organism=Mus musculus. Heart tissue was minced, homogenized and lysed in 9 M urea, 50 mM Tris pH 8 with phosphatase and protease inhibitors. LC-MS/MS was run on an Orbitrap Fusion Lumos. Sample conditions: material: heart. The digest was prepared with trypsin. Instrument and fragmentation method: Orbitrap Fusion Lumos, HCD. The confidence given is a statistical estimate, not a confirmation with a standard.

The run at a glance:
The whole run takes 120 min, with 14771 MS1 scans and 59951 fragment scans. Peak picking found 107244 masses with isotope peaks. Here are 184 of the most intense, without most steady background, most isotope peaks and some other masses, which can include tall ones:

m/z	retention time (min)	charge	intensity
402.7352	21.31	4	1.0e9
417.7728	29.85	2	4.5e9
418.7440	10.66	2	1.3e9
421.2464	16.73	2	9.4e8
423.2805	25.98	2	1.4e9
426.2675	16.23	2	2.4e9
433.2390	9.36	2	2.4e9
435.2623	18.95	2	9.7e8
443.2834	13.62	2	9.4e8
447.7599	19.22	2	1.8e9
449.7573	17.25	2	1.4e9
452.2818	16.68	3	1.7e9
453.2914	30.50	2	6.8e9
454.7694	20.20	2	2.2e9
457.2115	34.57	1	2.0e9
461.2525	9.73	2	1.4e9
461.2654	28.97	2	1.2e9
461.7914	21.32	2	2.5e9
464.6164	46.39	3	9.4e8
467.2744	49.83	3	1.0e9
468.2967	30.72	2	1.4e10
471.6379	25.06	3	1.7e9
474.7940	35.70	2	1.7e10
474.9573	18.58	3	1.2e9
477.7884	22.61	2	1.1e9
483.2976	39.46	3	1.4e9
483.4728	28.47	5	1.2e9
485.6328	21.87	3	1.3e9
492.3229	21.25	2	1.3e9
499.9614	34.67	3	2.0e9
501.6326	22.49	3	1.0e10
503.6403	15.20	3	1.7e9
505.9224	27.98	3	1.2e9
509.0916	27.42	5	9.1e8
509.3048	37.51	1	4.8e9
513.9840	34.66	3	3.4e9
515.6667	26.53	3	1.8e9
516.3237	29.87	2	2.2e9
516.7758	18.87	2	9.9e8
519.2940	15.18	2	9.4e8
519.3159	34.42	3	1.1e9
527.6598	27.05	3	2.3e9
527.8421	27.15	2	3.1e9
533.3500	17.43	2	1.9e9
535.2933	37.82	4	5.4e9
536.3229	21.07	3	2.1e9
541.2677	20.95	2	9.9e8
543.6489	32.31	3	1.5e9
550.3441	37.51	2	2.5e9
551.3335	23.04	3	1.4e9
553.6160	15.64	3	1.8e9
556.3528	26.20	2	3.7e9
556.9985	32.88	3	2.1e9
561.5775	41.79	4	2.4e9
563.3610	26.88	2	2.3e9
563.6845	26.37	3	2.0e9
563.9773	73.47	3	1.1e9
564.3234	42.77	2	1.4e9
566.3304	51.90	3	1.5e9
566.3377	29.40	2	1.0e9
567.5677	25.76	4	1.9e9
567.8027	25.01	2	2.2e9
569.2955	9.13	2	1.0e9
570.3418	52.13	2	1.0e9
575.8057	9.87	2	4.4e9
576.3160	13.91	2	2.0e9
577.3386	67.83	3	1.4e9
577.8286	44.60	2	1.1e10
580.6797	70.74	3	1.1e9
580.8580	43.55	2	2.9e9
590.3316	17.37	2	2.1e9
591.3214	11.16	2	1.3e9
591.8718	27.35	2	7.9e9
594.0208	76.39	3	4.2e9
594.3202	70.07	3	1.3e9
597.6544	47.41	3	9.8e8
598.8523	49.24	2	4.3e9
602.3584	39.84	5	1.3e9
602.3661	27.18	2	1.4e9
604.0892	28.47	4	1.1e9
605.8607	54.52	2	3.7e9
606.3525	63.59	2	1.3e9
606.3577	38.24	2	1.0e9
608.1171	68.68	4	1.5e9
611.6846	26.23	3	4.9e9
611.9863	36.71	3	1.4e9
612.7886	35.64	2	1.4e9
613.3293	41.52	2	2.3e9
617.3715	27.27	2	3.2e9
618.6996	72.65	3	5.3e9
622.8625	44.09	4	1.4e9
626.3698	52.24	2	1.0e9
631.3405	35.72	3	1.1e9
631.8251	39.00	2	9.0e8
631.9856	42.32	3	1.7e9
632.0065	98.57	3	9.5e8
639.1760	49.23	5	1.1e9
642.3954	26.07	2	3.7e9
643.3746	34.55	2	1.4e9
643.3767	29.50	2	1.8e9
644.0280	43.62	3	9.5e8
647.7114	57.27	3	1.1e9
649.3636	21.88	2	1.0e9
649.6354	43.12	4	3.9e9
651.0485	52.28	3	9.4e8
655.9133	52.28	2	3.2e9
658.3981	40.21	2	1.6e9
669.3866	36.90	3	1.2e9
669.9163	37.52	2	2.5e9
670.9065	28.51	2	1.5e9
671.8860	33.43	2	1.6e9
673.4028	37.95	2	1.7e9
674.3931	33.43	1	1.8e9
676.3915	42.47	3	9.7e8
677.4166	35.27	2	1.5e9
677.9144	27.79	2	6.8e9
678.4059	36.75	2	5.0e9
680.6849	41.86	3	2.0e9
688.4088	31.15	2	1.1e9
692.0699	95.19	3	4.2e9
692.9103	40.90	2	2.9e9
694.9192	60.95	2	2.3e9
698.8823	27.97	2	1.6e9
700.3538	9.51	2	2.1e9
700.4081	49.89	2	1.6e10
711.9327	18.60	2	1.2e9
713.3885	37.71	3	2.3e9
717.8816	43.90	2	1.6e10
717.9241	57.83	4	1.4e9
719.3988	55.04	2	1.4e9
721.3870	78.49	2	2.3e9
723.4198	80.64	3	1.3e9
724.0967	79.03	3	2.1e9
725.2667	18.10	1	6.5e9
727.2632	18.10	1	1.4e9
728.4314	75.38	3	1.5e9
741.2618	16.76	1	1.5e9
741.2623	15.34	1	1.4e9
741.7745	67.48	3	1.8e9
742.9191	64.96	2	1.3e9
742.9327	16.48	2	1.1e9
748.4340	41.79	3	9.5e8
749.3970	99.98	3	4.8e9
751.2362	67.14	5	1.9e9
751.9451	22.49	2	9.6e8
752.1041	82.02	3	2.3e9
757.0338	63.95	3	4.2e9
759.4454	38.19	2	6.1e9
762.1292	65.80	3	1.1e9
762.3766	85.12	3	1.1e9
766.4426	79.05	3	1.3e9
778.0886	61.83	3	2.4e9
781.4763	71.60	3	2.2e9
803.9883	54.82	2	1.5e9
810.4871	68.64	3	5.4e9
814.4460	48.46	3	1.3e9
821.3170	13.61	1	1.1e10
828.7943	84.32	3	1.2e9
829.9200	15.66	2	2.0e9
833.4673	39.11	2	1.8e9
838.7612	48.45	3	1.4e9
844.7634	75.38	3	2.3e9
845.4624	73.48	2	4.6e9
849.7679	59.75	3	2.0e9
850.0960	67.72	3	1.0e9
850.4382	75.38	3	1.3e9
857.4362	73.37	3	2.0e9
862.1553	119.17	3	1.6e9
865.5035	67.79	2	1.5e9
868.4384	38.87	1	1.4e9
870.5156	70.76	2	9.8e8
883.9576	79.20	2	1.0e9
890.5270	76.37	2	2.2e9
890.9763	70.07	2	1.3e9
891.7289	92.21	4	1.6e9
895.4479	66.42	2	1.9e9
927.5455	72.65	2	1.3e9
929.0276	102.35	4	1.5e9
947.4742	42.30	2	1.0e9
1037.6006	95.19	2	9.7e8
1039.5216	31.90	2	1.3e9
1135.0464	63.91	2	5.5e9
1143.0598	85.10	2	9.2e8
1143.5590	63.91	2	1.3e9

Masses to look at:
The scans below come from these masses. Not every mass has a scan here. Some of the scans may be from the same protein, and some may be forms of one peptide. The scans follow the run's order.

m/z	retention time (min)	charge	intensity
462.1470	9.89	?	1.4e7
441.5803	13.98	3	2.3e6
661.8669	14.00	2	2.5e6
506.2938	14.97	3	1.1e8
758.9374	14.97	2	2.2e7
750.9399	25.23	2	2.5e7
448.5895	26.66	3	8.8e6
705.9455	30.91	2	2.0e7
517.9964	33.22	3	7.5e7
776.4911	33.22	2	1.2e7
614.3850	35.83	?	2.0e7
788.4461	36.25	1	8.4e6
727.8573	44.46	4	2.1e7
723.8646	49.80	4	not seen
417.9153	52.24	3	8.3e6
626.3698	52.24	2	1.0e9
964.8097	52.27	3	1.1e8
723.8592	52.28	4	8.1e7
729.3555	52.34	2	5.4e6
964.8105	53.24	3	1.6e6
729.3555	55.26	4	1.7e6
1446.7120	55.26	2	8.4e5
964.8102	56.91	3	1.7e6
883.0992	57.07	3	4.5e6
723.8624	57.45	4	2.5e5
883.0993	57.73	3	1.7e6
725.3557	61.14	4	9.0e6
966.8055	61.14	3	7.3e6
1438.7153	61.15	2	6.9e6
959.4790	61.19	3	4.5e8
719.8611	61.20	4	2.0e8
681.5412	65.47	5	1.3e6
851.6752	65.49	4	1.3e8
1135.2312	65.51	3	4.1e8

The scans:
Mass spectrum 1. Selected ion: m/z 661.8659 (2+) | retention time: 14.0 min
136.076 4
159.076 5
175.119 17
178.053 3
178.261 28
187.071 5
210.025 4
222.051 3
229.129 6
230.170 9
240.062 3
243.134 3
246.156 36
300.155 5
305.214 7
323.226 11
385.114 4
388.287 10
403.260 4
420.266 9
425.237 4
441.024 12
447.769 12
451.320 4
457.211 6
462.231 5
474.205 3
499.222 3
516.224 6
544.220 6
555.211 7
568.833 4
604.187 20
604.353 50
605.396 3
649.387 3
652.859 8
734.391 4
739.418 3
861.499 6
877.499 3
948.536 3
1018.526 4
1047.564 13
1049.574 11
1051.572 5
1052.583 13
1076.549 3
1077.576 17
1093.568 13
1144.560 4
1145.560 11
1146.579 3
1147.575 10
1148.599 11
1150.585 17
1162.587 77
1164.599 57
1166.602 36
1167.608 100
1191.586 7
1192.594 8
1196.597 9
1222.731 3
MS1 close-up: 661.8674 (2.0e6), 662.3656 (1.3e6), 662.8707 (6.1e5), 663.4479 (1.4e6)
Hits:
#1 DALEK(tmtpro)SEAR (99%)
From: Myosin-6 (Myh6, Q02566) (or a close relative)
Peak annotations: 159.076 = a2 | 175.119 = y1 | 187.071 = b2 | 229.129 = y2-NH3 | 246.156 = y2 | 300.155 = b3 | 305.214 = whole tag | 447.769 = y5²⁺ | 462.231 = y4 | 568.833 = y7²⁺ | 604.353 = y8²⁺ | 649.387 = internal EK(tmtpro)S | 652.859 = parent-H2O²⁺ | 861.499 = b5 | 877.499 = y5-NH3 | 948.536 = b6 | 1049.574 = a7 | 1077.576 = b7

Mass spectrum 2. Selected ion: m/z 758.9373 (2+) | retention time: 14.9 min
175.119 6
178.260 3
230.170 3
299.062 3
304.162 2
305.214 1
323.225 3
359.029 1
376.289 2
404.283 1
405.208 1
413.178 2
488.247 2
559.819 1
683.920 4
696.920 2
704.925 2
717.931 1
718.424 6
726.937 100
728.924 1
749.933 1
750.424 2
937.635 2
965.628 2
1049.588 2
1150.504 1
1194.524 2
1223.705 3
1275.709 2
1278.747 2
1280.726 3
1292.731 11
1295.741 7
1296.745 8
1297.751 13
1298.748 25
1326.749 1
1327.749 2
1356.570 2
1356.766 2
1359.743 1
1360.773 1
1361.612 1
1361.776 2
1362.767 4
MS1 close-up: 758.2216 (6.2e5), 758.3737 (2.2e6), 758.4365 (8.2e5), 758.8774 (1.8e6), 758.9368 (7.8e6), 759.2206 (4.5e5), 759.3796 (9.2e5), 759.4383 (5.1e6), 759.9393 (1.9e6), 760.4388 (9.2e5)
Hits:
#1 (tmtpro)-VK(tmtpro)EM(ox)TER (90%)
From: Myosin-6 (Myh6, Q02566) (or a close relative)
Peak annotations: 175.119 = y1 | 304.162 = y2 | 305.214 = whole tag | 376.289 = a1 | 404.283 = b1 | 405.208 = y3 | 488.247 = y4-CH4SO | 726.937 = parent-CH4SO²⁺ | 749.933 = parent-H2O²⁺ | 750.424 = parent-NH3²⁺ | 937.635 = a3 | 965.628 = b3 | 1049.588 = y6-CH4SO | 1278.747 = b6-CH4SO

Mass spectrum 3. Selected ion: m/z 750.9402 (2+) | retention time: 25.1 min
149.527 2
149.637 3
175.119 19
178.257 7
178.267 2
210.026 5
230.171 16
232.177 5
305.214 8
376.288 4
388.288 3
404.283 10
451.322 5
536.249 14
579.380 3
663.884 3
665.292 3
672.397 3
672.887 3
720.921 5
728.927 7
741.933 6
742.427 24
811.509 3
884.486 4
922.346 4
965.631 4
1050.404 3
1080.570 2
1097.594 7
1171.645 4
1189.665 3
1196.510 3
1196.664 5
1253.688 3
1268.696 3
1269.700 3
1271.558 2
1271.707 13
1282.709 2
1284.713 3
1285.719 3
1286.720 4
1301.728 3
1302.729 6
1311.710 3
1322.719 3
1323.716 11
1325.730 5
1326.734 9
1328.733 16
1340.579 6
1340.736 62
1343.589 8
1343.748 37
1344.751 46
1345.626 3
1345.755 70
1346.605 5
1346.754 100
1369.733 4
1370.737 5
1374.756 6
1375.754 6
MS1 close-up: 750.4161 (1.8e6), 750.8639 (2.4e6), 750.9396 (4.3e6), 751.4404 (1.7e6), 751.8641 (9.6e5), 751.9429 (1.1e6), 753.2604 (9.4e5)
Against scan 2, the neutral mass is about 15.99 Da lighter. The peaks in common include scan 2's b1, b3 and y1.
Hits:
#1 (tmtpro)-VK(tmtpro)EMTER (98%)
From: Myosin-6 (Myh6, Q02566) (or a close relative)
Peak annotations: 175.119 = y1 | 305.214 = whole tag | 376.288 = a1 | 404.283 = b1 | 536.249 = y4 | 663.884 = b6²⁺ | 665.292 = y5 | 741.933 = parent-H2O²⁺ | 742.427 = parent-NH3²⁺ | 965.631 = b3 | 1080.570 = y6-NH3 | 1097.594 = y6

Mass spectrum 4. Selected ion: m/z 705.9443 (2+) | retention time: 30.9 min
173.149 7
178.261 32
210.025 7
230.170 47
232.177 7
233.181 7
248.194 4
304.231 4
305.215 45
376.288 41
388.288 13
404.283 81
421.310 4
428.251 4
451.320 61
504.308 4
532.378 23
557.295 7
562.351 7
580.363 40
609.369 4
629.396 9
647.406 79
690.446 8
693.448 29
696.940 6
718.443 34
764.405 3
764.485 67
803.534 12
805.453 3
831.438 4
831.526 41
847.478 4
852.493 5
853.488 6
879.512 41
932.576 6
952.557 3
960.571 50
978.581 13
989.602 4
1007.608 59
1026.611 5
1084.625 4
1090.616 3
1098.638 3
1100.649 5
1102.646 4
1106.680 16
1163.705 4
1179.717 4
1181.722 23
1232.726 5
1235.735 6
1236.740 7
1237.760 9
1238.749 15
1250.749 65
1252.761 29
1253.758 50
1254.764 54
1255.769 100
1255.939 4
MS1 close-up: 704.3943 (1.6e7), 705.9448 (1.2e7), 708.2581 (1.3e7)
Hits:
#1 VK(tmtpro)DALEK(tmtpro) (98%)
From: Myosin-6 (Myh6, Q02566) (or a close relative)
Peak annotations: 305.215 = whole tag | 451.320 = y1 | 532.378 = b2 | 562.351 = y2-H2O | 580.363 = y2 | 629.396 = b3-H2O | 647.406 = b3 | 690.446 = a4 | 693.448 = y3 | 696.940 = parent-H2O²⁺ | 718.443 = b4 | 764.485 = y4 | 803.534 = a5 | 831.526 = b5 | 879.512 = y5 | 932.576 = a6 | 960.571 = b6

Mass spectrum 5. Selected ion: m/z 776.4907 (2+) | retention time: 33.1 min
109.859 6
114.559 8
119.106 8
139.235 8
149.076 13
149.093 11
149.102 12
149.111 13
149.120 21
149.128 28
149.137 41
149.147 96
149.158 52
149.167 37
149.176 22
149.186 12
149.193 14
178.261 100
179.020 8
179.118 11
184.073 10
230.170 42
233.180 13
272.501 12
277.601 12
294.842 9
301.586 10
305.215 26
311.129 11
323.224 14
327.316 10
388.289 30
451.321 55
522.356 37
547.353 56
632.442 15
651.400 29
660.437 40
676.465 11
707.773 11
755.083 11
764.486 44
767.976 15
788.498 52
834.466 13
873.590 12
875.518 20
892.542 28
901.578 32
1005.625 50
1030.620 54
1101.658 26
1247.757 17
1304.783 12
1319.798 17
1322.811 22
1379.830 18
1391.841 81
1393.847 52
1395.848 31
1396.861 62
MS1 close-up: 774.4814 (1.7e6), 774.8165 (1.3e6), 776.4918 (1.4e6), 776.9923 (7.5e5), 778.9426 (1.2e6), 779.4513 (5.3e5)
Hits:
#1 NK(tmtpro)IQLEAK(tmtpro) (99%)
From: Myosin-6 (Myh6, Q02566) (or a close relative)
Peak annotations: 305.215 = whole tag | 451.321 = y1 | 522.356 = y2 | 547.353 = b2 | 632.442 = a3 | 651.400 = y3 | 660.437 = b3 | 764.486 = y4 | 767.976 = parent-NH3²⁺ | 788.498 = b4 | 873.590 = a5 | 875.518 = y5-NH3 | 892.542 = y5 | 901.578 = b5 | 1005.625 = y6 | 1030.620 = b6 | 1101.658 = b7

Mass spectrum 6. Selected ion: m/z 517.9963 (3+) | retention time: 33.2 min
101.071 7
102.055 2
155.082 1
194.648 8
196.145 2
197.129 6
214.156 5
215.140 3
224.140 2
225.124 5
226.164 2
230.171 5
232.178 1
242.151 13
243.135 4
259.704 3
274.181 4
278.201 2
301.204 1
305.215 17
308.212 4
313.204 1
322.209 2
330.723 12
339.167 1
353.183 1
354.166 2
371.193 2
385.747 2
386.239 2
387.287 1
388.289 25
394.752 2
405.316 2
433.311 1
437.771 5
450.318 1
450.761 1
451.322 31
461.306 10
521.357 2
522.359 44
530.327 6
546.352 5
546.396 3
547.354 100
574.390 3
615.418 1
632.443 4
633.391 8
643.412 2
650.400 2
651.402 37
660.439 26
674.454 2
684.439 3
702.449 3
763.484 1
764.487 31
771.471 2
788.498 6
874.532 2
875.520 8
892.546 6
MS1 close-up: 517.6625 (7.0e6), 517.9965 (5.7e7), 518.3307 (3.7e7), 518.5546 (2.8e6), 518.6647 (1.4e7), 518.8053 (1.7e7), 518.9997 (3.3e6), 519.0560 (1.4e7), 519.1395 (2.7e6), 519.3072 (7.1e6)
Same neutral mass as scan 5, in a different charge state and at about the same time. Recurring here: scan 5's b2, b3, b4, y1, y2, y3, y4 and y5.
Hits:
#1 NK(tmtpro)IQLEAK(tmtpro) (99%)
From: Myosin-6 (Myh6, Q02566) (or a close relative)
Peak annotations: 101.071 = imm. Q | 102.055 = imm. E | 214.156 = internal IQ-CO | 215.140 = internal LE-CO | 225.124 = internal LE-H2O | 226.164 = y1²⁺ | 242.151 = internal IQ | 243.135 = internal LE | 274.181 = b2²⁺ | 305.215 = whole tag | 322.209 = b3-NH3²⁺ | 330.723 = b3²⁺ | 353.183 = internal QLE-H2O | 371.193 = internal QLE | 385.747 = b4-H2O²⁺ | 386.239 = b4-NH3²⁺ | 394.752 = b4²⁺ | 433.311 = y1-H2O | 437.771 = y5-H2O²⁺ | 451.322 = y1 | 522.359 = y2 | 530.327 = b2-NH3 | 546.396 = internal K(tmtpro)I | 547.354 = b2 | 632.443 = a3 | 633.391 = y3-H2O | 643.412 = b3-NH3 | 651.402 = y3 | 660.439 = b3 | 674.454 = internal K(tmtpro)IQ | 764.487 = y4 | 771.471 = b4-NH3 | 788.498 = b4 | 874.532 = y5-H2O | 875.520 = y5-NH3 | 892.546 = y5

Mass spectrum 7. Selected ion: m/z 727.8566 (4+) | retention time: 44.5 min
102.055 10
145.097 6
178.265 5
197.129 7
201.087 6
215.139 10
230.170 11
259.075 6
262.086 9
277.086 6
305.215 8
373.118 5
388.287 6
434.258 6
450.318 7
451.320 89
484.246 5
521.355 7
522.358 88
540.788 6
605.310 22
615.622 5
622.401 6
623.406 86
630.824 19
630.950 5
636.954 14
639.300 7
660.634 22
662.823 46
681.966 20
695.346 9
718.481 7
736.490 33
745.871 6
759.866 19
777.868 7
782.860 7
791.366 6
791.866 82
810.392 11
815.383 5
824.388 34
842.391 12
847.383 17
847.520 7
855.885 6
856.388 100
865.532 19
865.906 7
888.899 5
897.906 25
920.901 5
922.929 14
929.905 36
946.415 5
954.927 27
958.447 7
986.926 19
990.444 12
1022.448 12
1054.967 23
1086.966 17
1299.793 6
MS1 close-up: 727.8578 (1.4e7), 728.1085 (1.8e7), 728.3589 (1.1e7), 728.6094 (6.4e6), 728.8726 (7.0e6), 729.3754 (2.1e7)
Hits:
#1 (tmtpro)-EM(ox)TERLEDEEEM(ox)NAELTAK(tmtpro) (99%)
From: Myosin-6 (Myh6, Q02566) (or a close relative)
Peak annotations: 102.055 = imm. E | 197.129 = internal LT-H2O | 201.087 = internal AE | 215.139 = internal LT | 259.075 = internal EM(ox)-H2O | 262.086 = internal M(ox)N | 277.086 = internal EM(ox) | 305.215 = whole tag | 434.258 = b1 | 451.320 = y1 | 484.246 = b5²⁺ | 522.358 = y2 | 540.788 = b6²⁺ | 605.310 = b7²⁺ | 623.406 = y3 | 662.823 = b8²⁺ | 718.481 = y4-H2O | 736.490 = y4 | 782.860 = b10-H2O²⁺ | 791.866 = b10²⁺ | 847.383 = b11-H2O²⁺ | 847.520 = y5-H2O | 856.388 = b11²⁺ | 865.532 = y5 | 920.901 = b12-H2O²⁺ | 929.905 = b12²⁺ | 986.926 = b13²⁺ | 1022.448 = b14²⁺ | 1086.966 = b15²⁺

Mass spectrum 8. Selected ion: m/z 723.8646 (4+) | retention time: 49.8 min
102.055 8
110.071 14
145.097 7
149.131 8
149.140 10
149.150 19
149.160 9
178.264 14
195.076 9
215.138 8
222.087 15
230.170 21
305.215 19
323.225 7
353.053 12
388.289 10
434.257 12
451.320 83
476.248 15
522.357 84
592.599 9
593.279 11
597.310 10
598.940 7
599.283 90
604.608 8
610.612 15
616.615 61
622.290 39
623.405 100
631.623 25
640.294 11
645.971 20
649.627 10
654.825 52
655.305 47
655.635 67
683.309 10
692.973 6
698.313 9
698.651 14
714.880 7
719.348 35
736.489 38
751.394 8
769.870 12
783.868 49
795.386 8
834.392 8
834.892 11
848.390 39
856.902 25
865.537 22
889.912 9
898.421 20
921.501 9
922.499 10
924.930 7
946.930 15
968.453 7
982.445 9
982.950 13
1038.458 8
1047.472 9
Relative to scan 7, the neutral mass is about 15.97 Da lighter. The peaks in common include that scan's b1, y1, y2, y3, y4 and y5. Moved by the same mass, divided by the ion's charge: scan 7's b8²⁺ to 654.825, b10²⁺ to 783.868, b11²⁺ to 848.390.
Hits:
#1 (tmtpro)-EMTERLEDEEEM(ox)NAELTAK(tmtpro) (90%)
From: Myosin-6 (Myh6, Q02566) (or a close relative)
Peak annotations: 102.055 = imm. E | 305.215 = whole tag | 434.257 = b1 | 451.320 = y1 | 476.248 = b5²⁺ | 522.357 = y2 | 597.310 = b7²⁺ | 623.405 = y3 | 654.825 = b8²⁺ | 719.348 = b9²⁺ | 736.489 = y4 | 783.868 = b10²⁺ | 795.386 = b4 | 848.390 = b11²⁺ | 865.537 = y5

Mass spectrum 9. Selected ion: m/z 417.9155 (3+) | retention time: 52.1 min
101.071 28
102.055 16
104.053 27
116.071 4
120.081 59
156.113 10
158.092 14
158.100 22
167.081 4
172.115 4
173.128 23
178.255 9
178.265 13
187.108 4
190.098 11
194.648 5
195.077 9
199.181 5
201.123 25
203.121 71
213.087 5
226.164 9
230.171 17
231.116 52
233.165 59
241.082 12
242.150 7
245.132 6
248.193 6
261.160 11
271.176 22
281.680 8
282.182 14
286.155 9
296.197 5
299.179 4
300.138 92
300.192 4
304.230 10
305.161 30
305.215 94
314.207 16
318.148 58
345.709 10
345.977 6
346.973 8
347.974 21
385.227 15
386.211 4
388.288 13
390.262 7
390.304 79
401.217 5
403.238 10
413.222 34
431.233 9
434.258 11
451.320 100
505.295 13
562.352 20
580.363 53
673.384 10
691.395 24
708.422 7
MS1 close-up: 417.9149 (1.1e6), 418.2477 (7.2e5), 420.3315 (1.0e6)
Hits:
#1 MVSLLQEK(tmtpro) (99%)
From: Myosin-6 (Myh6, Q02566) (or a close relative)
Peak annotations: 101.071 = imm. Q | 102.055 = imm. E | 104.053 = imm. M | 173.128 = internal SL-CO | 187.108 = internal VS | 201.123 = internal SL | 203.121 = a2 | 226.164 = y1²⁺ | 231.116 = b2 | 242.150 = internal LQ | 281.680 = y2-H2O²⁺ | 282.182 = internal VSL-H2O | 296.197 = internal SLL-H2O | 300.138 = b3-H2O | 300.192 = internal VSL | 305.215 = whole tag | 314.207 = internal SLL | 318.148 = b3 | 345.709 = y3-H2O²⁺ | 403.238 = a4 | 413.222 = b4-H2O | 431.233 = b4 | 451.320 = y1 | 562.352 = y2-H2O | 580.363 = y2 | 691.395 = y3-NH3 | 708.422 = y3

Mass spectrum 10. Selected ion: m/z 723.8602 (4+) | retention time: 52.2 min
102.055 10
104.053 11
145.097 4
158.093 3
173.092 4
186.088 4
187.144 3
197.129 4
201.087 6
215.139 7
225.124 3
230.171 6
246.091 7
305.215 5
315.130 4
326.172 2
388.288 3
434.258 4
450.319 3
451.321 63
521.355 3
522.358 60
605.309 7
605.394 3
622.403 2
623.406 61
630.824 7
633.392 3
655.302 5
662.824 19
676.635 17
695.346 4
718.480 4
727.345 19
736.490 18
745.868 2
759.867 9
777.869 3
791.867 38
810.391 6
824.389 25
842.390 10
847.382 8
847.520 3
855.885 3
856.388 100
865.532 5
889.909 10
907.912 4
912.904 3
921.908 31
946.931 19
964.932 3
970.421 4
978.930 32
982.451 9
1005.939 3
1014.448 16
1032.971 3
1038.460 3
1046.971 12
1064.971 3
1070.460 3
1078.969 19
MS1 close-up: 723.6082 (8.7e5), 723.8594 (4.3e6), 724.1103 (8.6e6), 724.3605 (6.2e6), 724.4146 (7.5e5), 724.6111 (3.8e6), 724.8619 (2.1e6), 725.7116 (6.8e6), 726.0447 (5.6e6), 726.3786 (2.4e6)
Same precursor as scan 8, but 2 min later. A modification may sit on another residue here, which would move the fragments between the two sites. The peaks in common include scan 8's b1, y1, y2, y3, y4 and y5.
Hits:
#1 (tmtpro)-EM(ox)TERLEDEEEMNAELTAK(tmtpro) (99%)
From: Myosin-6 (Myh6, Q02566) (or a close relative)
Peak annotations: 102.055 = imm. E | 104.053 = imm. M | 145.097 = internal TA-CO | 158.093 = internal NA-CO | 173.092 = internal TA | 186.088 = internal NA | 187.144 = internal LT-CO | 197.129 = internal LT-H2O | 201.087 = internal AE | 215.139 = internal LT | 246.091 = internal MN | 305.215 = whole tag | 315.130 = internal NAE | 434.258 = b1 | 451.321 = y1 | 522.358 = y2 | 605.309 = b7²⁺ | 605.394 = y3-H2O | 623.406 = y3 | 662.824 = b8²⁺ | 718.480 = y4-H2O | 727.345 = b9²⁺ | 736.490 = y4 | 791.867 = b10²⁺ | 847.382 = b11-H2O²⁺ | 847.520 = y5-H2O | 856.388 = b11²⁺ | 865.532 = y5 | 912.904 = b12-H2O²⁺ | 921.908 = b12²⁺ | 970.421 = b13-NH3²⁺ | 978.930 = b13²⁺ | 1005.939 = b14-NH3²⁺ | 1014.448 = b14²⁺ | 1070.460 = b15-NH3²⁺ | 1078.969 = b15²⁺

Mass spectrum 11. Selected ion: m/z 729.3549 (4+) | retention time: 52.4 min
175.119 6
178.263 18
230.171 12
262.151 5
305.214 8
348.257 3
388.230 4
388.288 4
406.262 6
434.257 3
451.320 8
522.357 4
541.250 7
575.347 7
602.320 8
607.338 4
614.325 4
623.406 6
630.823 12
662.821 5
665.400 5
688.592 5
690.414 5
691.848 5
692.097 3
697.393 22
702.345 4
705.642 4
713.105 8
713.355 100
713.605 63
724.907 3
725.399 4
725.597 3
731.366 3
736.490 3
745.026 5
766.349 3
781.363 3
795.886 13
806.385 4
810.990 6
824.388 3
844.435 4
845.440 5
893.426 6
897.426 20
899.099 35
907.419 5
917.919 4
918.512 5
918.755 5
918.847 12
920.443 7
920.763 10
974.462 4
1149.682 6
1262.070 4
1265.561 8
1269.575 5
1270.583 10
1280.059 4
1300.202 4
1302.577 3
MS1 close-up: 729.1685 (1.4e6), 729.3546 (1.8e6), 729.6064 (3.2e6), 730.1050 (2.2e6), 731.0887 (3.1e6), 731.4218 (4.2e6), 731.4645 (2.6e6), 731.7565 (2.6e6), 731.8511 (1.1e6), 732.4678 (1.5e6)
Hits:
#1 (tmtpro)-EM(ox)TERLEDEEEMNAELTAK(tmtpro) with a sodium ion in place of a proton (+21.982 Da); the site is not settled (40%)
From: Myosin-6 (Myh6, Q02566) (or a close relative), if the peptide is right
Peak annotations: 305.214 = whole tag | 406.262 = a1 | 434.257 = b1 | 451.320 = y1 | 522.357 = y2 | 602.320 = y8²⁺ | 623.406 = y3 | 662.821 = b8²⁺ | 713.355 = parent-CH4SO⁴⁺ | 713.605 = parent-CH4SO⁴⁺ isotope | 731.366 = y10²⁺ | 736.490 = y4 | 745.026 = y16³⁺ | 795.886 = y11²⁺ | 917.919 = y13²⁺ | 974.462 = y14²⁺

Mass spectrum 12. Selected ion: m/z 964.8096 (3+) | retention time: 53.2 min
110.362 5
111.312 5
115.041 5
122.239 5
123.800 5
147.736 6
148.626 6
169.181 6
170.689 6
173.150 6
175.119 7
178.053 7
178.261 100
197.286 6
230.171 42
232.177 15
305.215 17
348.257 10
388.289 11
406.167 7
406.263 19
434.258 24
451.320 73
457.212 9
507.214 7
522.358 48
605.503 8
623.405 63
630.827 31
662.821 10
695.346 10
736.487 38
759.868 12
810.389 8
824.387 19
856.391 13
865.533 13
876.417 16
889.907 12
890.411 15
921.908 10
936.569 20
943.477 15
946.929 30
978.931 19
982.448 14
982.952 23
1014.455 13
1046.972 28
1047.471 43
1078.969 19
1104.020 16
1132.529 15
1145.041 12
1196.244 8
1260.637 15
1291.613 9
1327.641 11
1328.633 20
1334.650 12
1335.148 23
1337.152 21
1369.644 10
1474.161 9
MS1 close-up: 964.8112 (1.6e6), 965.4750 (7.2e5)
Same neutral mass as scan 10, in a different charge state. Shared peaks include that scan's b13²⁺, b14²⁺, b15²⁺, y1, y2, y3, y4 and y5.
Hits:
#1 (tmtpro)-EM(ox)TERLEDEEEMNAELTAK(tmtpro) (95%)
From: Myosin-6 (Myh6, Q02566) (or a close relative)
Peak annotations: 305.215 = whole tag | 406.263 = a1 | 434.258 = b1 | 451.320 = y1 | 522.358 = y2 | 623.405 = y3 | 662.821 = b8²⁺ | 736.487 = y4 | 856.391 = b11²⁺ | 865.533 = y5 | 921.908 = b12²⁺ | 936.569 = y6 | 943.477 = parent-CH4SO³⁺ | 978.931 = b13²⁺ | 1014.455 = b14²⁺ | 1078.969 = b15²⁺ | 1260.637 = b8-CH4SO

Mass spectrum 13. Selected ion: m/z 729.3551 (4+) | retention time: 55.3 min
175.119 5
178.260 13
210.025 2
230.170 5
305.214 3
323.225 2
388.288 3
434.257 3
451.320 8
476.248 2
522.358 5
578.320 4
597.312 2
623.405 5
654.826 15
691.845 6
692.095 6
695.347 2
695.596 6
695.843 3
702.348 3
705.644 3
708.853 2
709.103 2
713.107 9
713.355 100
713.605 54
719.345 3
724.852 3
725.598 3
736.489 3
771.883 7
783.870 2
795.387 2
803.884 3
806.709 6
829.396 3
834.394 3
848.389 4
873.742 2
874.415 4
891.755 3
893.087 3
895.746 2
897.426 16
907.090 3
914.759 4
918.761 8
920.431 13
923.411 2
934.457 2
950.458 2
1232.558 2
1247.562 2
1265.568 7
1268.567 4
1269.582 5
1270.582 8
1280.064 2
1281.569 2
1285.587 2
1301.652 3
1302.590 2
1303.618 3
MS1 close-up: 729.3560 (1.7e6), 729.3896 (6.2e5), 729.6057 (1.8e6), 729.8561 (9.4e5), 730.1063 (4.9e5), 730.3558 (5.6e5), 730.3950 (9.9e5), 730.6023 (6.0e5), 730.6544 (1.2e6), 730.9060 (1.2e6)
Compared with scan 7, the neutral mass is about 5.99 Da heavier. Shared peaks include that scan's b1, y1, y2, y3 and y4.
Hits:
#1 (tmtpro)-EMTERLEDEEEM(ox)NAELTAK(tmtpro) with a sodium ion in place of a proton (+21.982 Da); the site is not settled (90%)
From: Myosin-6 (Myh6, Q02566) (or a close relative)
Peak annotations: 305.214 = whole tag | 434.257 = b1 | 451.320 = y1 | 476.248 = b5²⁺ | 522.358 = y2 | 597.312 = b7²⁺ | 623.405 = y3 | 654.826 = b8²⁺ | 713.355 = parent-CH4SO⁴⁺ | 713.605 = parent-CH4SO⁴⁺ isotope | 719.345 = b9²⁺ | 724.852 = parent-H2O⁴⁺ | 736.489 = y4 | 771.883 = y11-CH4SO²⁺ | 783.870 = b10²⁺ | 795.387 = b4 | 803.884 = y11²⁺ | 848.389 = b11²⁺ | 934.457 = b5-NH3

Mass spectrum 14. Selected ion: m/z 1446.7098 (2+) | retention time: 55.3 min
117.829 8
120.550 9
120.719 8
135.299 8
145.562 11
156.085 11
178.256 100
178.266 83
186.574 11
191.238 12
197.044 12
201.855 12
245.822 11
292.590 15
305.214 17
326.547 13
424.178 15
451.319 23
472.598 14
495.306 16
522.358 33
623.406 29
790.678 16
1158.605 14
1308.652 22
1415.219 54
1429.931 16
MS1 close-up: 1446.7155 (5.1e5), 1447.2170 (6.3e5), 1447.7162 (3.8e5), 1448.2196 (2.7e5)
The same neutral mass as scan 12, in a different charge state, but 2 min later. A modification may sit on another residue here, which would move the fragments between the two sites. Recurring here: that scan's y1, y2 and y3.
Hits:
#1 (tmtpro)-EMTERLEDEEEM(ox)NAELTAK(tmtpro) (55%)
From: Myosin-6 (Myh6, Q02566) (or a close relative), if the peptide is right
Peak annotations: 305.214 = whole tag | 451.319 = y1 | 522.358 = y2 | 623.406 = y3 | 1308.652 = b8

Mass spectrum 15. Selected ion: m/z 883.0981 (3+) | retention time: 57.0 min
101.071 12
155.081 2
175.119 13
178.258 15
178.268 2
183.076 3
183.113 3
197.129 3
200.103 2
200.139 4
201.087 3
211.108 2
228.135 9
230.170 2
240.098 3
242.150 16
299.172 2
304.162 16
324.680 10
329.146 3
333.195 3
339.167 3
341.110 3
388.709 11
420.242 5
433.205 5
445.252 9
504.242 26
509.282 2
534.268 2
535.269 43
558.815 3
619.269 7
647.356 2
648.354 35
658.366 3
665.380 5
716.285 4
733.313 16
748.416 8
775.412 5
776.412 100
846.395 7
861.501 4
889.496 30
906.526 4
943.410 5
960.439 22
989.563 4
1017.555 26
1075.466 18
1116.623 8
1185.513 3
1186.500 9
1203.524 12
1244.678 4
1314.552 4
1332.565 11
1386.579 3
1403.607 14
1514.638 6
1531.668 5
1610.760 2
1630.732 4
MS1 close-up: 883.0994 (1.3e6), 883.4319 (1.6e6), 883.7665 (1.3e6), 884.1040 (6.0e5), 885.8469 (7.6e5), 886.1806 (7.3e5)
Hits:
#1 (tmtpro)-N(deam)DLQLQVQAEQDNLNDAEER (99%)
From: Myosin-6 (Myh6, Q02566)
Peak annotations: 101.071 = imm. Q | 175.119 = y1 | 183.076 = internal AE-H2O | 200.103 = internal QA | 200.139 = internal QV-CO | 201.087 = internal AE | 228.135 = internal QV | 242.150 = internal LQ | 299.172 = internal VQA | 304.162 = y2 | 329.146 = internal QAE | 420.242 = b1 | 433.205 = y3 | 504.242 = y4 | 535.269 = b2 | 619.269 = y5 | 648.354 = b3 | 716.285 = y6-NH3 | 733.313 = y6 | 748.416 = a4 | 776.412 = b4 | 846.395 = y7 | 861.501 = a5 | 889.496 = b5 | 943.410 = y8-NH3 | 960.439 = y8 | 989.563 = a6 | 1017.555 = b6 | 1075.466 = y9 | 1116.623 = b7 | 1185.513 = y10-H2O | 1186.500 = y10-NH3 | 1203.524 = y10 | 1244.678 = b8 | 1314.552 = y11-H2O | 1332.565 = y11 | 1386.579 = y12-NH3 | 1403.607 = y12 | 1514.638 = y13-NH3 | 1531.668 = y13 | 1630.732 = y14

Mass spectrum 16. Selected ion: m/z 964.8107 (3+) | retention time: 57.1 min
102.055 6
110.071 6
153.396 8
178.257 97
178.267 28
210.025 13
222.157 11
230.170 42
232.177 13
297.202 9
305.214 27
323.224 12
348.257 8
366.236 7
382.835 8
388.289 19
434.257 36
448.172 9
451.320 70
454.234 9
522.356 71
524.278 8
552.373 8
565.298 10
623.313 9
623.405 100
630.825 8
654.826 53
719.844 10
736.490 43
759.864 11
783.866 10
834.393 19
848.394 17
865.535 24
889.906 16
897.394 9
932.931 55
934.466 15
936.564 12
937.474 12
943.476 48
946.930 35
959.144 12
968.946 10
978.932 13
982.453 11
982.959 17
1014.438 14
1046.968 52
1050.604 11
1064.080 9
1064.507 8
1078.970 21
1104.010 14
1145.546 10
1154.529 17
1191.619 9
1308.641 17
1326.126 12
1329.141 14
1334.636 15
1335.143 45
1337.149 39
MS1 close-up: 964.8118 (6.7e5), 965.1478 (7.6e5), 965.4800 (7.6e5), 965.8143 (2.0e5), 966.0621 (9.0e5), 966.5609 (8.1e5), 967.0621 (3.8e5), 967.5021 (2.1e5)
The same neutral mass as scan 10, at another charge, but 5 min later. A modification may sit on another residue here, which would move the fragments between the two sites. Recurring here: scan 10's b13²⁺, b14²⁺, b15²⁺, y1, y2, y3, y4 and y5.
Hits:
#1 (tmtpro)-EMTERLEDEEEM(ox)NAELTAK(tmtpro) (99%)
From: Myosin-6 (Myh6, Q02566) (or a close relative)
Peak annotations: 102.055 = imm. E | 305.214 = whole tag | 434.257 = b1 | 451.320 = y1 | 522.356 = y2 | 524.278 = b6-NH3²⁺ | 565.298 = b2 | 623.405 = y3 | 654.826 = b8²⁺ | 736.490 = y4 | 783.866 = b10²⁺ | 848.394 = b11²⁺ | 865.535 = y5 | 934.466 = b5-NH3 | 936.564 = y6 | 943.476 = parent-CH4SO³⁺ | 959.144 = parent-NH3³⁺ | 978.932 = b13²⁺ | 1014.438 = b14²⁺ | 1050.604 = y7 | 1078.970 = b15²⁺ | 1308.641 = b8

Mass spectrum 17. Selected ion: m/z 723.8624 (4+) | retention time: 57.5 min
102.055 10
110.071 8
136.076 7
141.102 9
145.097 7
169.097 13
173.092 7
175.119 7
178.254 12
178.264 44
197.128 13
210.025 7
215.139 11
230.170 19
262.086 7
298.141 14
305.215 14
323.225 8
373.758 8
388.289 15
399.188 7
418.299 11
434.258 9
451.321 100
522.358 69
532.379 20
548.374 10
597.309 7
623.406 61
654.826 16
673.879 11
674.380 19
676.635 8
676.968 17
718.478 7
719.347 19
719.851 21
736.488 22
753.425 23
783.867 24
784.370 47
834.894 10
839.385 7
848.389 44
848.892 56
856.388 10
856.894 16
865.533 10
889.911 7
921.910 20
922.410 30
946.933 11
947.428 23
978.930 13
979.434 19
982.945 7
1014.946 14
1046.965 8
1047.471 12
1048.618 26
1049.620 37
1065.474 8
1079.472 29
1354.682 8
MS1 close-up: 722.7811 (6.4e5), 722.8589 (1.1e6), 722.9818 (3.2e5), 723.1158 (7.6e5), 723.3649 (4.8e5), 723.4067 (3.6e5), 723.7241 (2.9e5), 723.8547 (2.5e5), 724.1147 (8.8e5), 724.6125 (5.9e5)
The same precursor as scan 8, but 8 min later. The peaks in common include scan 8's b9²⁺, b10²⁺, b11²⁺, y1, y2, y3, y4 and y5.
Hits:
#1 (tmtpro)-EMTERLEDEEEM(ox)NAELTAK(tmtpro) (99%)
From: Myosin-6 (Myh6, Q02566) (or a close relative)
Peak annotations: 102.055 = imm. E | 145.097 = internal TA-CO | 173.092 = internal TA | 197.128 = internal LT-H2O | 215.139 = internal LT | 262.086 = internal M(ox)N | 305.215 = whole tag | 434.258 = b1 | 451.321 = y1 | 522.358 = y2 | 597.309 = b7²⁺ | 623.406 = y3 | 654.826 = b8²⁺ | 718.478 = y4-H2O | 719.347 = b9²⁺ | 719.851 = y10-NH3²⁺ | 736.488 = y4 | 783.867 = b10²⁺ | 839.385 = b11-H2O²⁺ | 848.389 = b11²⁺ | 848.892 = b11²⁺ isotope | 865.533 = y5 | 921.910 = b12²⁺ | 922.410 = b12²⁺ isotope | 978.930 = b13²⁺ | 979.434 = b13²⁺ isotope

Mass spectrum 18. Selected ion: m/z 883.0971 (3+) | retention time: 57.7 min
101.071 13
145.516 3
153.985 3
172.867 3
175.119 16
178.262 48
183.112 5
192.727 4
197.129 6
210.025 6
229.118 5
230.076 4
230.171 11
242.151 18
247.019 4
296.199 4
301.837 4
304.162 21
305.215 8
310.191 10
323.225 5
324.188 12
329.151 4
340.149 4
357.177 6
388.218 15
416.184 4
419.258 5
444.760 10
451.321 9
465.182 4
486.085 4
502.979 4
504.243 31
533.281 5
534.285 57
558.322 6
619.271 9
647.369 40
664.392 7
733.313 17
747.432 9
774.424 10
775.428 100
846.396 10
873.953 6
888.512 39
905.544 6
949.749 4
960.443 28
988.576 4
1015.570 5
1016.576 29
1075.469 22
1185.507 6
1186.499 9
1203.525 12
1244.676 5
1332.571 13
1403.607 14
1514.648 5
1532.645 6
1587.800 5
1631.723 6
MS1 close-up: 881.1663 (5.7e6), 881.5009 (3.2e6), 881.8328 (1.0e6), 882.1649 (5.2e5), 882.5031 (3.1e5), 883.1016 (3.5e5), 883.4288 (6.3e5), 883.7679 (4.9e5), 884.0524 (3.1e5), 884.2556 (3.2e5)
Same precursor as scan 15. A modification may sit on another residue here, which would move the fragments between the two sites. The peaks in common include that scan's y5, y6, y7, y8, y9, y10, y11 and y12.
Hits:
#1 (tmtpro)-NDLQLQVQ(deam)AEQDNLNDAEER (99%)
From: Myosin-6 (Myh6, Q02566)
Peak annotations: 101.071 = imm. Q | 175.119 = y1 | 229.118 = internal DL | 230.076 = internal DN | 242.151 = internal LQ | 304.162 = y2 | 305.215 = whole tag | 357.177 = internal DLQ | 419.258 = b1 | 504.243 = y4 | 534.285 = b2 | 619.271 = y5 | 647.369 = b3 | 733.313 = y6 | 747.432 = a4 | 775.428 = b4 | 846.396 = y7 | 888.512 = b5 | 960.443 = y8 | 988.576 = a6 | 1016.576 = b6 | 1075.469 = y9 | 1185.507 = y10-H2O | 1186.499 = y10-NH3 | 1203.525 = y10 | 1244.676 = b8 | 1332.571 = y11 | 1403.607 = y12 | 1514.648 = y13-H2O | 1532.645 = y13 | 1631.723 = y14

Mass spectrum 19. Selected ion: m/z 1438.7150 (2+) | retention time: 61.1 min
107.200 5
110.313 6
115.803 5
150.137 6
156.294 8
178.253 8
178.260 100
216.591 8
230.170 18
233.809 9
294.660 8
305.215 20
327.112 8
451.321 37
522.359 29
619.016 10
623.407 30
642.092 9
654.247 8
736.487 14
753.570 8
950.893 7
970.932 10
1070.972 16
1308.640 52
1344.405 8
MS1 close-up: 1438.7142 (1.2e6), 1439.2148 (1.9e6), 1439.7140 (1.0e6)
Relative to scan 12, this peptide measures about 15.99 Da lighter. The peaks in common include scan 12's y1, y2, y3 and y4. Moved by the same mass, divided by the ion's charge: scan 12's b13²⁺ to 970.932, b15²⁺ to 1070.972.
Hits:
#1 (tmtpro)-EMTERLEDEEEMNAELTAK(tmtpro) (90%)
From: Myosin-6 (Myh6, Q02566) (or a close relative)
Peak annotations: 305.215 = whole tag | 451.321 = y1 | 522.359 = y2 | 623.407 = y3 | 736.487 = y4 | 970.932 = b13²⁺ | 1070.972 = b15²⁺ | 1308.640 = b8

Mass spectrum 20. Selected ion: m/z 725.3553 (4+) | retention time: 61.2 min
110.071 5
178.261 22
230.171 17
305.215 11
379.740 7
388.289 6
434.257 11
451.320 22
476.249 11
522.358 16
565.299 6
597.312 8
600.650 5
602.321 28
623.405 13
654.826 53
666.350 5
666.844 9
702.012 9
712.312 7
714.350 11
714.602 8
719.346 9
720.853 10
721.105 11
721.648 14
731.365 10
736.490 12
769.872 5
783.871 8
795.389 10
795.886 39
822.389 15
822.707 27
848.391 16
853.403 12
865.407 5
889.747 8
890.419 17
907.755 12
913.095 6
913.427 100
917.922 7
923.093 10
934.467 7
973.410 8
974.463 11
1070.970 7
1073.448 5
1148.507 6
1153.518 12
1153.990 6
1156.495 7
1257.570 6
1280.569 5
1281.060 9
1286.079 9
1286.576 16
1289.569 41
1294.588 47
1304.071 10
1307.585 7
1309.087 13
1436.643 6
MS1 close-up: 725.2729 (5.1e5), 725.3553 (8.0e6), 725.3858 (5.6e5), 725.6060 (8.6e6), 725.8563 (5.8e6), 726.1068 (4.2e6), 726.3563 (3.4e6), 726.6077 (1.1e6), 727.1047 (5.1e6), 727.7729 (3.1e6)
Compared with scan 13, this peptide measures about 16.00 Da lighter. Recurring here: that scan's b8²⁺, b9²⁺, b10²⁺, b11²⁺, y1, y2, y3 and y4. Shifted by that mass, divided by the ion's charge: that scan's y11²⁺ to 795.886.
Hits:
#1 (tmtpro)-EMTERLEDEEEMNAELTAK(tmtpro) with a sodium ion in place of a proton (+21.982 Da); the site is not settled (90%)
From: Myosin-6 (Myh6, Q02566) (or a close relative)
Peak annotations: 305.215 = whole tag | 434.257 = b1 | 451.320 = y1 | 476.249 = b5²⁺ | 522.358 = y2 | 565.299 = b2 | 597.312 = b7²⁺ | 602.321 = y8²⁺ | 623.405 = y3 | 654.826 = b8²⁺ | 666.350 = b3 | 666.844 = y9²⁺ | 702.012 = y15³⁺ | 719.346 = b9²⁺ | 720.853 = parent-H2O⁴⁺ | 721.105 = parent-NH3⁴⁺ | 731.365 = y10²⁺ | 736.490 = y4 | 783.871 = b10²⁺ | 795.389 = b4 | 795.886 = y11²⁺ | 822.389 = y18³⁺ | 848.391 = b11²⁺ | 853.403 = y12²⁺ | 917.922 = y13²⁺ | 934.467 = b5-NH3 | 974.463 = y14²⁺ | 1073.448 = b15-NH3²⁺

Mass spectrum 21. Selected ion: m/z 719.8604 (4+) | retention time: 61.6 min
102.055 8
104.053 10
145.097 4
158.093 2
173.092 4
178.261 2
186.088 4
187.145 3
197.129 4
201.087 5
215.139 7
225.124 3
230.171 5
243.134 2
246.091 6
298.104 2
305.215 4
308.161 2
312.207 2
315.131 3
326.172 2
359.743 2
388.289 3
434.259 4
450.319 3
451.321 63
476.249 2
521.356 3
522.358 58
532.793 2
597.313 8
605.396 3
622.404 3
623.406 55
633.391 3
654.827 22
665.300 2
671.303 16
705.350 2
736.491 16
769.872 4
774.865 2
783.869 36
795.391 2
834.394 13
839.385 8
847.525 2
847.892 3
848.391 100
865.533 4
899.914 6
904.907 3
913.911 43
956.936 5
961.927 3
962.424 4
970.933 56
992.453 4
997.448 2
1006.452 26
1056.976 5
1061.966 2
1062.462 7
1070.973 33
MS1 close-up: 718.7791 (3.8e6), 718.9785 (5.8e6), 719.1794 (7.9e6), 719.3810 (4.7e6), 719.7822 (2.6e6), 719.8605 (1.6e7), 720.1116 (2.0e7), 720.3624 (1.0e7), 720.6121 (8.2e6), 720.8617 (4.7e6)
The same neutral mass as scan 19, at another charge and at about the same time. Shared peaks include scan 19's b13²⁺, b15²⁺, y1, y2, y3 and y4.
Hits:
#1 (tmtpro)-EMTERLEDEEEMNAELTAK(tmtpro) (99%)
From: Myosin-6 (Myh6, Q02566) (or a close relative)
Peak annotations: 102.055 = imm. E | 104.053 = imm. M | 145.097 = internal TA-CO | 158.093 = internal NA-CO | 173.092 = internal TA | 186.088 = internal NA | 187.145 = internal LT-CO | 197.129 = internal LT-H2O | 201.087 = internal AE | 215.139 = internal LT | 225.124 = internal LE-H2O | 243.134 = internal LE | 246.091 = internal MN | 305.215 = whole tag | 312.207 = y3²⁺ | 315.131 = internal NAE | 359.743 = y4-H2O²⁺ | 434.259 = b1 | 451.321 = y1 | 476.249 = b5²⁺ | 522.358 = y2 | 532.793 = b6²⁺ | 597.313 = b7²⁺ | 605.396 = y3-H2O | 623.406 = y3 | 654.827 = b8²⁺ | 736.491 = y4 | 774.865 = b10-H2O²⁺ | 783.869 = b10²⁺ | 795.391 = b4 | 839.385 = b11-H2O²⁺ | 847.525 = y5-H2O | 848.391 = b11²⁺ | 865.533 = y5 | 904.907 = b12-H2O²⁺ | 913.911 = b12²⁺ | 961.927 = b13-H2O²⁺ | 962.424 = b13-NH3²⁺ | 970.933 = b13²⁺ | 997.448 = b14-H2O²⁺ | 1006.452 = b14²⁺ | 1061.966 = b15-H2O²⁺ | 1062.462 = b15-NH3²⁺ | 1070.973 = b15²⁺

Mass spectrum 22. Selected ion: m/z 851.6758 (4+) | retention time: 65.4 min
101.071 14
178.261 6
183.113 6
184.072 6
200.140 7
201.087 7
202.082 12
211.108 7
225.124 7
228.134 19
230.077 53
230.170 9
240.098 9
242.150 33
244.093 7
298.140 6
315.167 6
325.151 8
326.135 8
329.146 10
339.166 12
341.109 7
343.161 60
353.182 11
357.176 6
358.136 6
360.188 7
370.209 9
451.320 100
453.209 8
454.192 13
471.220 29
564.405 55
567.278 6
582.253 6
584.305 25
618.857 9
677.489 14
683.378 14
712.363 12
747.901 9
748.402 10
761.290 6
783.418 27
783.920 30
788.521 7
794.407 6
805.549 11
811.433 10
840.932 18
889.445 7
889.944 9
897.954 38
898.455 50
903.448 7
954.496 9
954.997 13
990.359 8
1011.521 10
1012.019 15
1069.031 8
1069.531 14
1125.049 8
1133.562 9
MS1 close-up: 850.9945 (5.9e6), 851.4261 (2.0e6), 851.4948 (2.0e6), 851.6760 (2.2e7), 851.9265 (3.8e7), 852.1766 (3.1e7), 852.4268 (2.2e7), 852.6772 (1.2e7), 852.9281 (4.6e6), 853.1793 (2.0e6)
Hits:
#1 NDLQLQVQAEQDNLNDAEERC(cam)DQLIK(tmtpro) (99%)
From: Myosin-6 (Myh6, Q02566)
Peak annotations: 101.071 = imm. Q | 200.140 = internal QV-CO | 201.087 = internal AE | 202.082 = a2 | 228.134 = internal QV | 230.077 = b2 | 242.150 = internal LQ | 244.093 = internal QD | 315.167 = a3 | 325.151 = b3-H2O | 326.135 = b3-NH3 | 329.146 = internal QAE | 343.161 = b3 | 357.176 = internal DLQ | 358.136 = internal QDN | 370.209 = internal QLQ | 451.320 = y1 | 453.209 = b4-H2O | 454.192 = b4-NH3 | 471.220 = b4 | 564.405 = y2 | 567.278 = b5-NH3 | 584.305 = b5 | 618.857 = y7²⁺ | 677.489 = y3 | 683.378 = y8²⁺ | 712.363 = b6 | 747.901 = y9²⁺ | 748.402 = y9²⁺ isotope | 783.418 = y10²⁺ | 783.920 = y10²⁺ isotope | 788.521 = y4-NH3 | 794.407 = b7-NH3 | 805.549 = y4 | 811.433 = b7 | 840.932 = y11²⁺ | 889.445 = y12-NH3²⁺ | 889.944 = y12-NH3²⁺ isotope | 897.954 = y12²⁺ | 898.455 = y12²⁺ isotope | 954.496 = y13²⁺ | 954.997 = y13²⁺ isotope | 1011.521 = y14²⁺ | 1012.019 = y14²⁺ isotope | 1069.031 = y15²⁺ | 1069.531 = y15²⁺ isotope

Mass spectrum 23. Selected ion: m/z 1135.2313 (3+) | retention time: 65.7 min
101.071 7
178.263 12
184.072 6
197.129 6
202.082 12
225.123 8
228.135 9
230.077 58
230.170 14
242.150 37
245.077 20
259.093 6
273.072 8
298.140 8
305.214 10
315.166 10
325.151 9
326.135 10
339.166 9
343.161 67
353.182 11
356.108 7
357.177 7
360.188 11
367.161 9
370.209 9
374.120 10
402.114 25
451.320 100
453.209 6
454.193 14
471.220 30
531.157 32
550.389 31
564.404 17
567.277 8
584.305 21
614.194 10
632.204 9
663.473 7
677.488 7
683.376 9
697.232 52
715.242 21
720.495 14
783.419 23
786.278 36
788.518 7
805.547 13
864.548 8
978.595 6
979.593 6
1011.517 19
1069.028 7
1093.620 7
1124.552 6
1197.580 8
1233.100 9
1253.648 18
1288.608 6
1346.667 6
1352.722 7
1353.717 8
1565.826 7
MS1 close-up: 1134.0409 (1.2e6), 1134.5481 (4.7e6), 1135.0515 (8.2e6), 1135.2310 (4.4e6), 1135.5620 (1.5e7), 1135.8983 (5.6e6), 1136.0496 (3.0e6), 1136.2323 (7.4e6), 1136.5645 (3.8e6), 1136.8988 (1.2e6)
Same neutral mass as scan 22, in a different charge state and at about the same time. Shared peaks include scan 22's y1, y2, y3, y4, y8²⁺, y10²⁺, y14²⁺ and y15²⁺.
Hits:
#1 NDLQLQVQAEQDNLNDAEERC(cam)DQLIK(tmtpro) (99%)
From: Myosin-6 (Myh6, Q02566)
Peak annotations: 101.071 = imm. Q | 202.082 = a2 | 228.135 = internal QV | 230.077 = b2 | 242.150 = internal LQ | 259.093 = internal EE | 305.214 = whole tag | 315.166 = a3 | 325.151 = b3-H2O | 326.135 = b3-NH3 | 343.161 = b3 | 357.177 = internal DLQ | 370.209 = internal QLQ | 451.320 = y1 | 453.209 = b4-H2O | 454.193 = b4-NH3 | 471.220 = b4 | 564.404 = y2 | 567.277 = b5-NH3 | 584.305 = b5 | 677.488 = y3 | 683.376 = y8²⁺ | 783.419 = y10²⁺ | 788.518 = y4-NH3 | 805.547 = y4 | 1011.517 = y14²⁺ | 1069.028 = y15²⁺ | 1124.552 = y16-NH3²⁺ | 1197.580 = y17²⁺ | 1233.100 = y18²⁺ | 1288.608 = y19-NH3²⁺ | 1346.667 = y20²⁺ | 1565.826 = y10

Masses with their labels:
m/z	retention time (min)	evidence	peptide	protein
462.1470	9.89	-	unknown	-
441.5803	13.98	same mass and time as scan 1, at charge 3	DALEK(tmtpro)SEAR	Myh6 (or a close relative)
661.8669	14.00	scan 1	DALEK(tmtpro)SEAR	Myh6 (or a close relative)
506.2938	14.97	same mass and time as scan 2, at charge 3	(tmtpro)-VK(tmtpro)EM(ox)TER	Myh6 (or a close relative)
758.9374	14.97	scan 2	(tmtpro)-VK(tmtpro)EM(ox)TER	Myh6 (or a close relative)
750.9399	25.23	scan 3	(tmtpro)-VK(tmtpro)EMTER	Myh6 (or a close relative)
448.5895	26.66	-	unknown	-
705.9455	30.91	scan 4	VK(tmtpro)DALEK(tmtpro)	Myh6 (or a close relative)
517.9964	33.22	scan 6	NK(tmtpro)IQLEAK(tmtpro)	Myh6 (or a close relative)
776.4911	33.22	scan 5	NK(tmtpro)IQLEAK(tmtpro)	Myh6 (or a close relative)
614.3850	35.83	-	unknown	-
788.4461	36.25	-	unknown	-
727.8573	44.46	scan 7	(tmtpro)-EM(ox)TERLEDEEEM(ox)NAELTAK(tmtpro)	Myh6 (or a close relative)
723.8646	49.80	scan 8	(tmtpro)-EMTERLEDEEEM(ox)NAELTAK(tmtpro)	Myh6 (or a close relative)
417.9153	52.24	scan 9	MVSLLQEK(tmtpro)	Myh6 (or a close relative)
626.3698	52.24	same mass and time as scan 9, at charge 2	MVSLLQEK(tmtpro)	Myh6 (or a close relative)
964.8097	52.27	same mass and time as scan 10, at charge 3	(tmtpro)-EM(ox)TERLEDEEEMNAELTAK(tmtpro)	Myh6 (or a close relative)
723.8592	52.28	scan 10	(tmtpro)-EM(ox)TERLEDEEEMNAELTAK(tmtpro)	Myh6 (or a close relative)
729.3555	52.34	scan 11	(tmtpro)-EM(ox)TERLEDEEEMNAELTAK(tmtpro), carrying a sodium ion in place of a proton (+21.982 Da) at an undetermined site (only a guess)	Myh6 (or a close relative), if the peptide is right
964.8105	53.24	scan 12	(tmtpro)-EM(ox)TERLEDEEEMNAELTAK(tmtpro)	Myh6 (or a close relative)
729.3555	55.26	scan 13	(tmtpro)-EMTERLEDEEEM(ox)NAELTAK(tmtpro) with a sodium ion in place of a proton (+21.982 Da); the site is not settled	Myh6 (or a close relative)
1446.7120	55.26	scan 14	(tmtpro)-EMTERLEDEEEM(ox)NAELTAK(tmtpro) (uncertain)	Myh6 (or a close relative), if the peptide is right
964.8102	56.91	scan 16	(tmtpro)-EMTERLEDEEEM(ox)NAELTAK(tmtpro)	Myh6 (or a close relative)
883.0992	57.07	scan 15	(tmtpro)-N(deam)DLQLQVQAEQDNLNDAEER	Myh6
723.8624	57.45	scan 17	(tmtpro)-EMTERLEDEEEM(ox)NAELTAK(tmtpro)	Myh6 (or a close relative)
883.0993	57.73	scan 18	(tmtpro)-NDLQLQVQ(deam)AEQDNLNDAEER	Myh6
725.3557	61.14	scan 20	(tmtpro)-EMTERLEDEEEMNAELTAK(tmtpro) with a sodium ion in place of a proton (+21.982 Da) (unlocalised)	Myh6 (or a close relative)
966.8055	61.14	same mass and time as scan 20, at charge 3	(tmtpro)-EMTERLEDEEEMNAELTAK(tmtpro), carrying a sodium ion in place of a proton (+21.982 Da) at an undetermined site	Myh6 (or a close relative)
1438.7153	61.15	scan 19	(tmtpro)-EMTERLEDEEEMNAELTAK(tmtpro)	Myh6 (or a close relative)
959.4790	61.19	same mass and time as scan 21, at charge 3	(tmtpro)-EMTERLEDEEEMNAELTAK(tmtpro)	Myh6 (or a close relative)
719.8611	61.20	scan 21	(tmtpro)-EMTERLEDEEEMNAELTAK(tmtpro)	Myh6 (or a close relative)
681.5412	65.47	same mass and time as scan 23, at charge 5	NDLQLQVQAEQDNLNDAEERC(cam)DQLIK(tmtpro)	Myh6
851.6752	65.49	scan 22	NDLQLQVQAEQDNLNDAEERC(cam)DQLIK(tmtpro)	Myh6
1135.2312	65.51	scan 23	NDLQLQVQAEQDNLNDAEERC(cam)DQLIK(tmtpro)	Myh6

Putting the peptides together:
- Scans 1, 2, 3, 4, 5, 6, 7, 8, 9, 10, 12, 13, 15, 16, 17, 18, 19, 20, 21, 22 and 23: 8 peptides of Myosin-6 (Myh6, Q02566). These scans cover residues 861-871 and 879-941 of its 1938 residues. 6 of the peptides could also come from a close relative. Scans 11 and 14 may belong here too.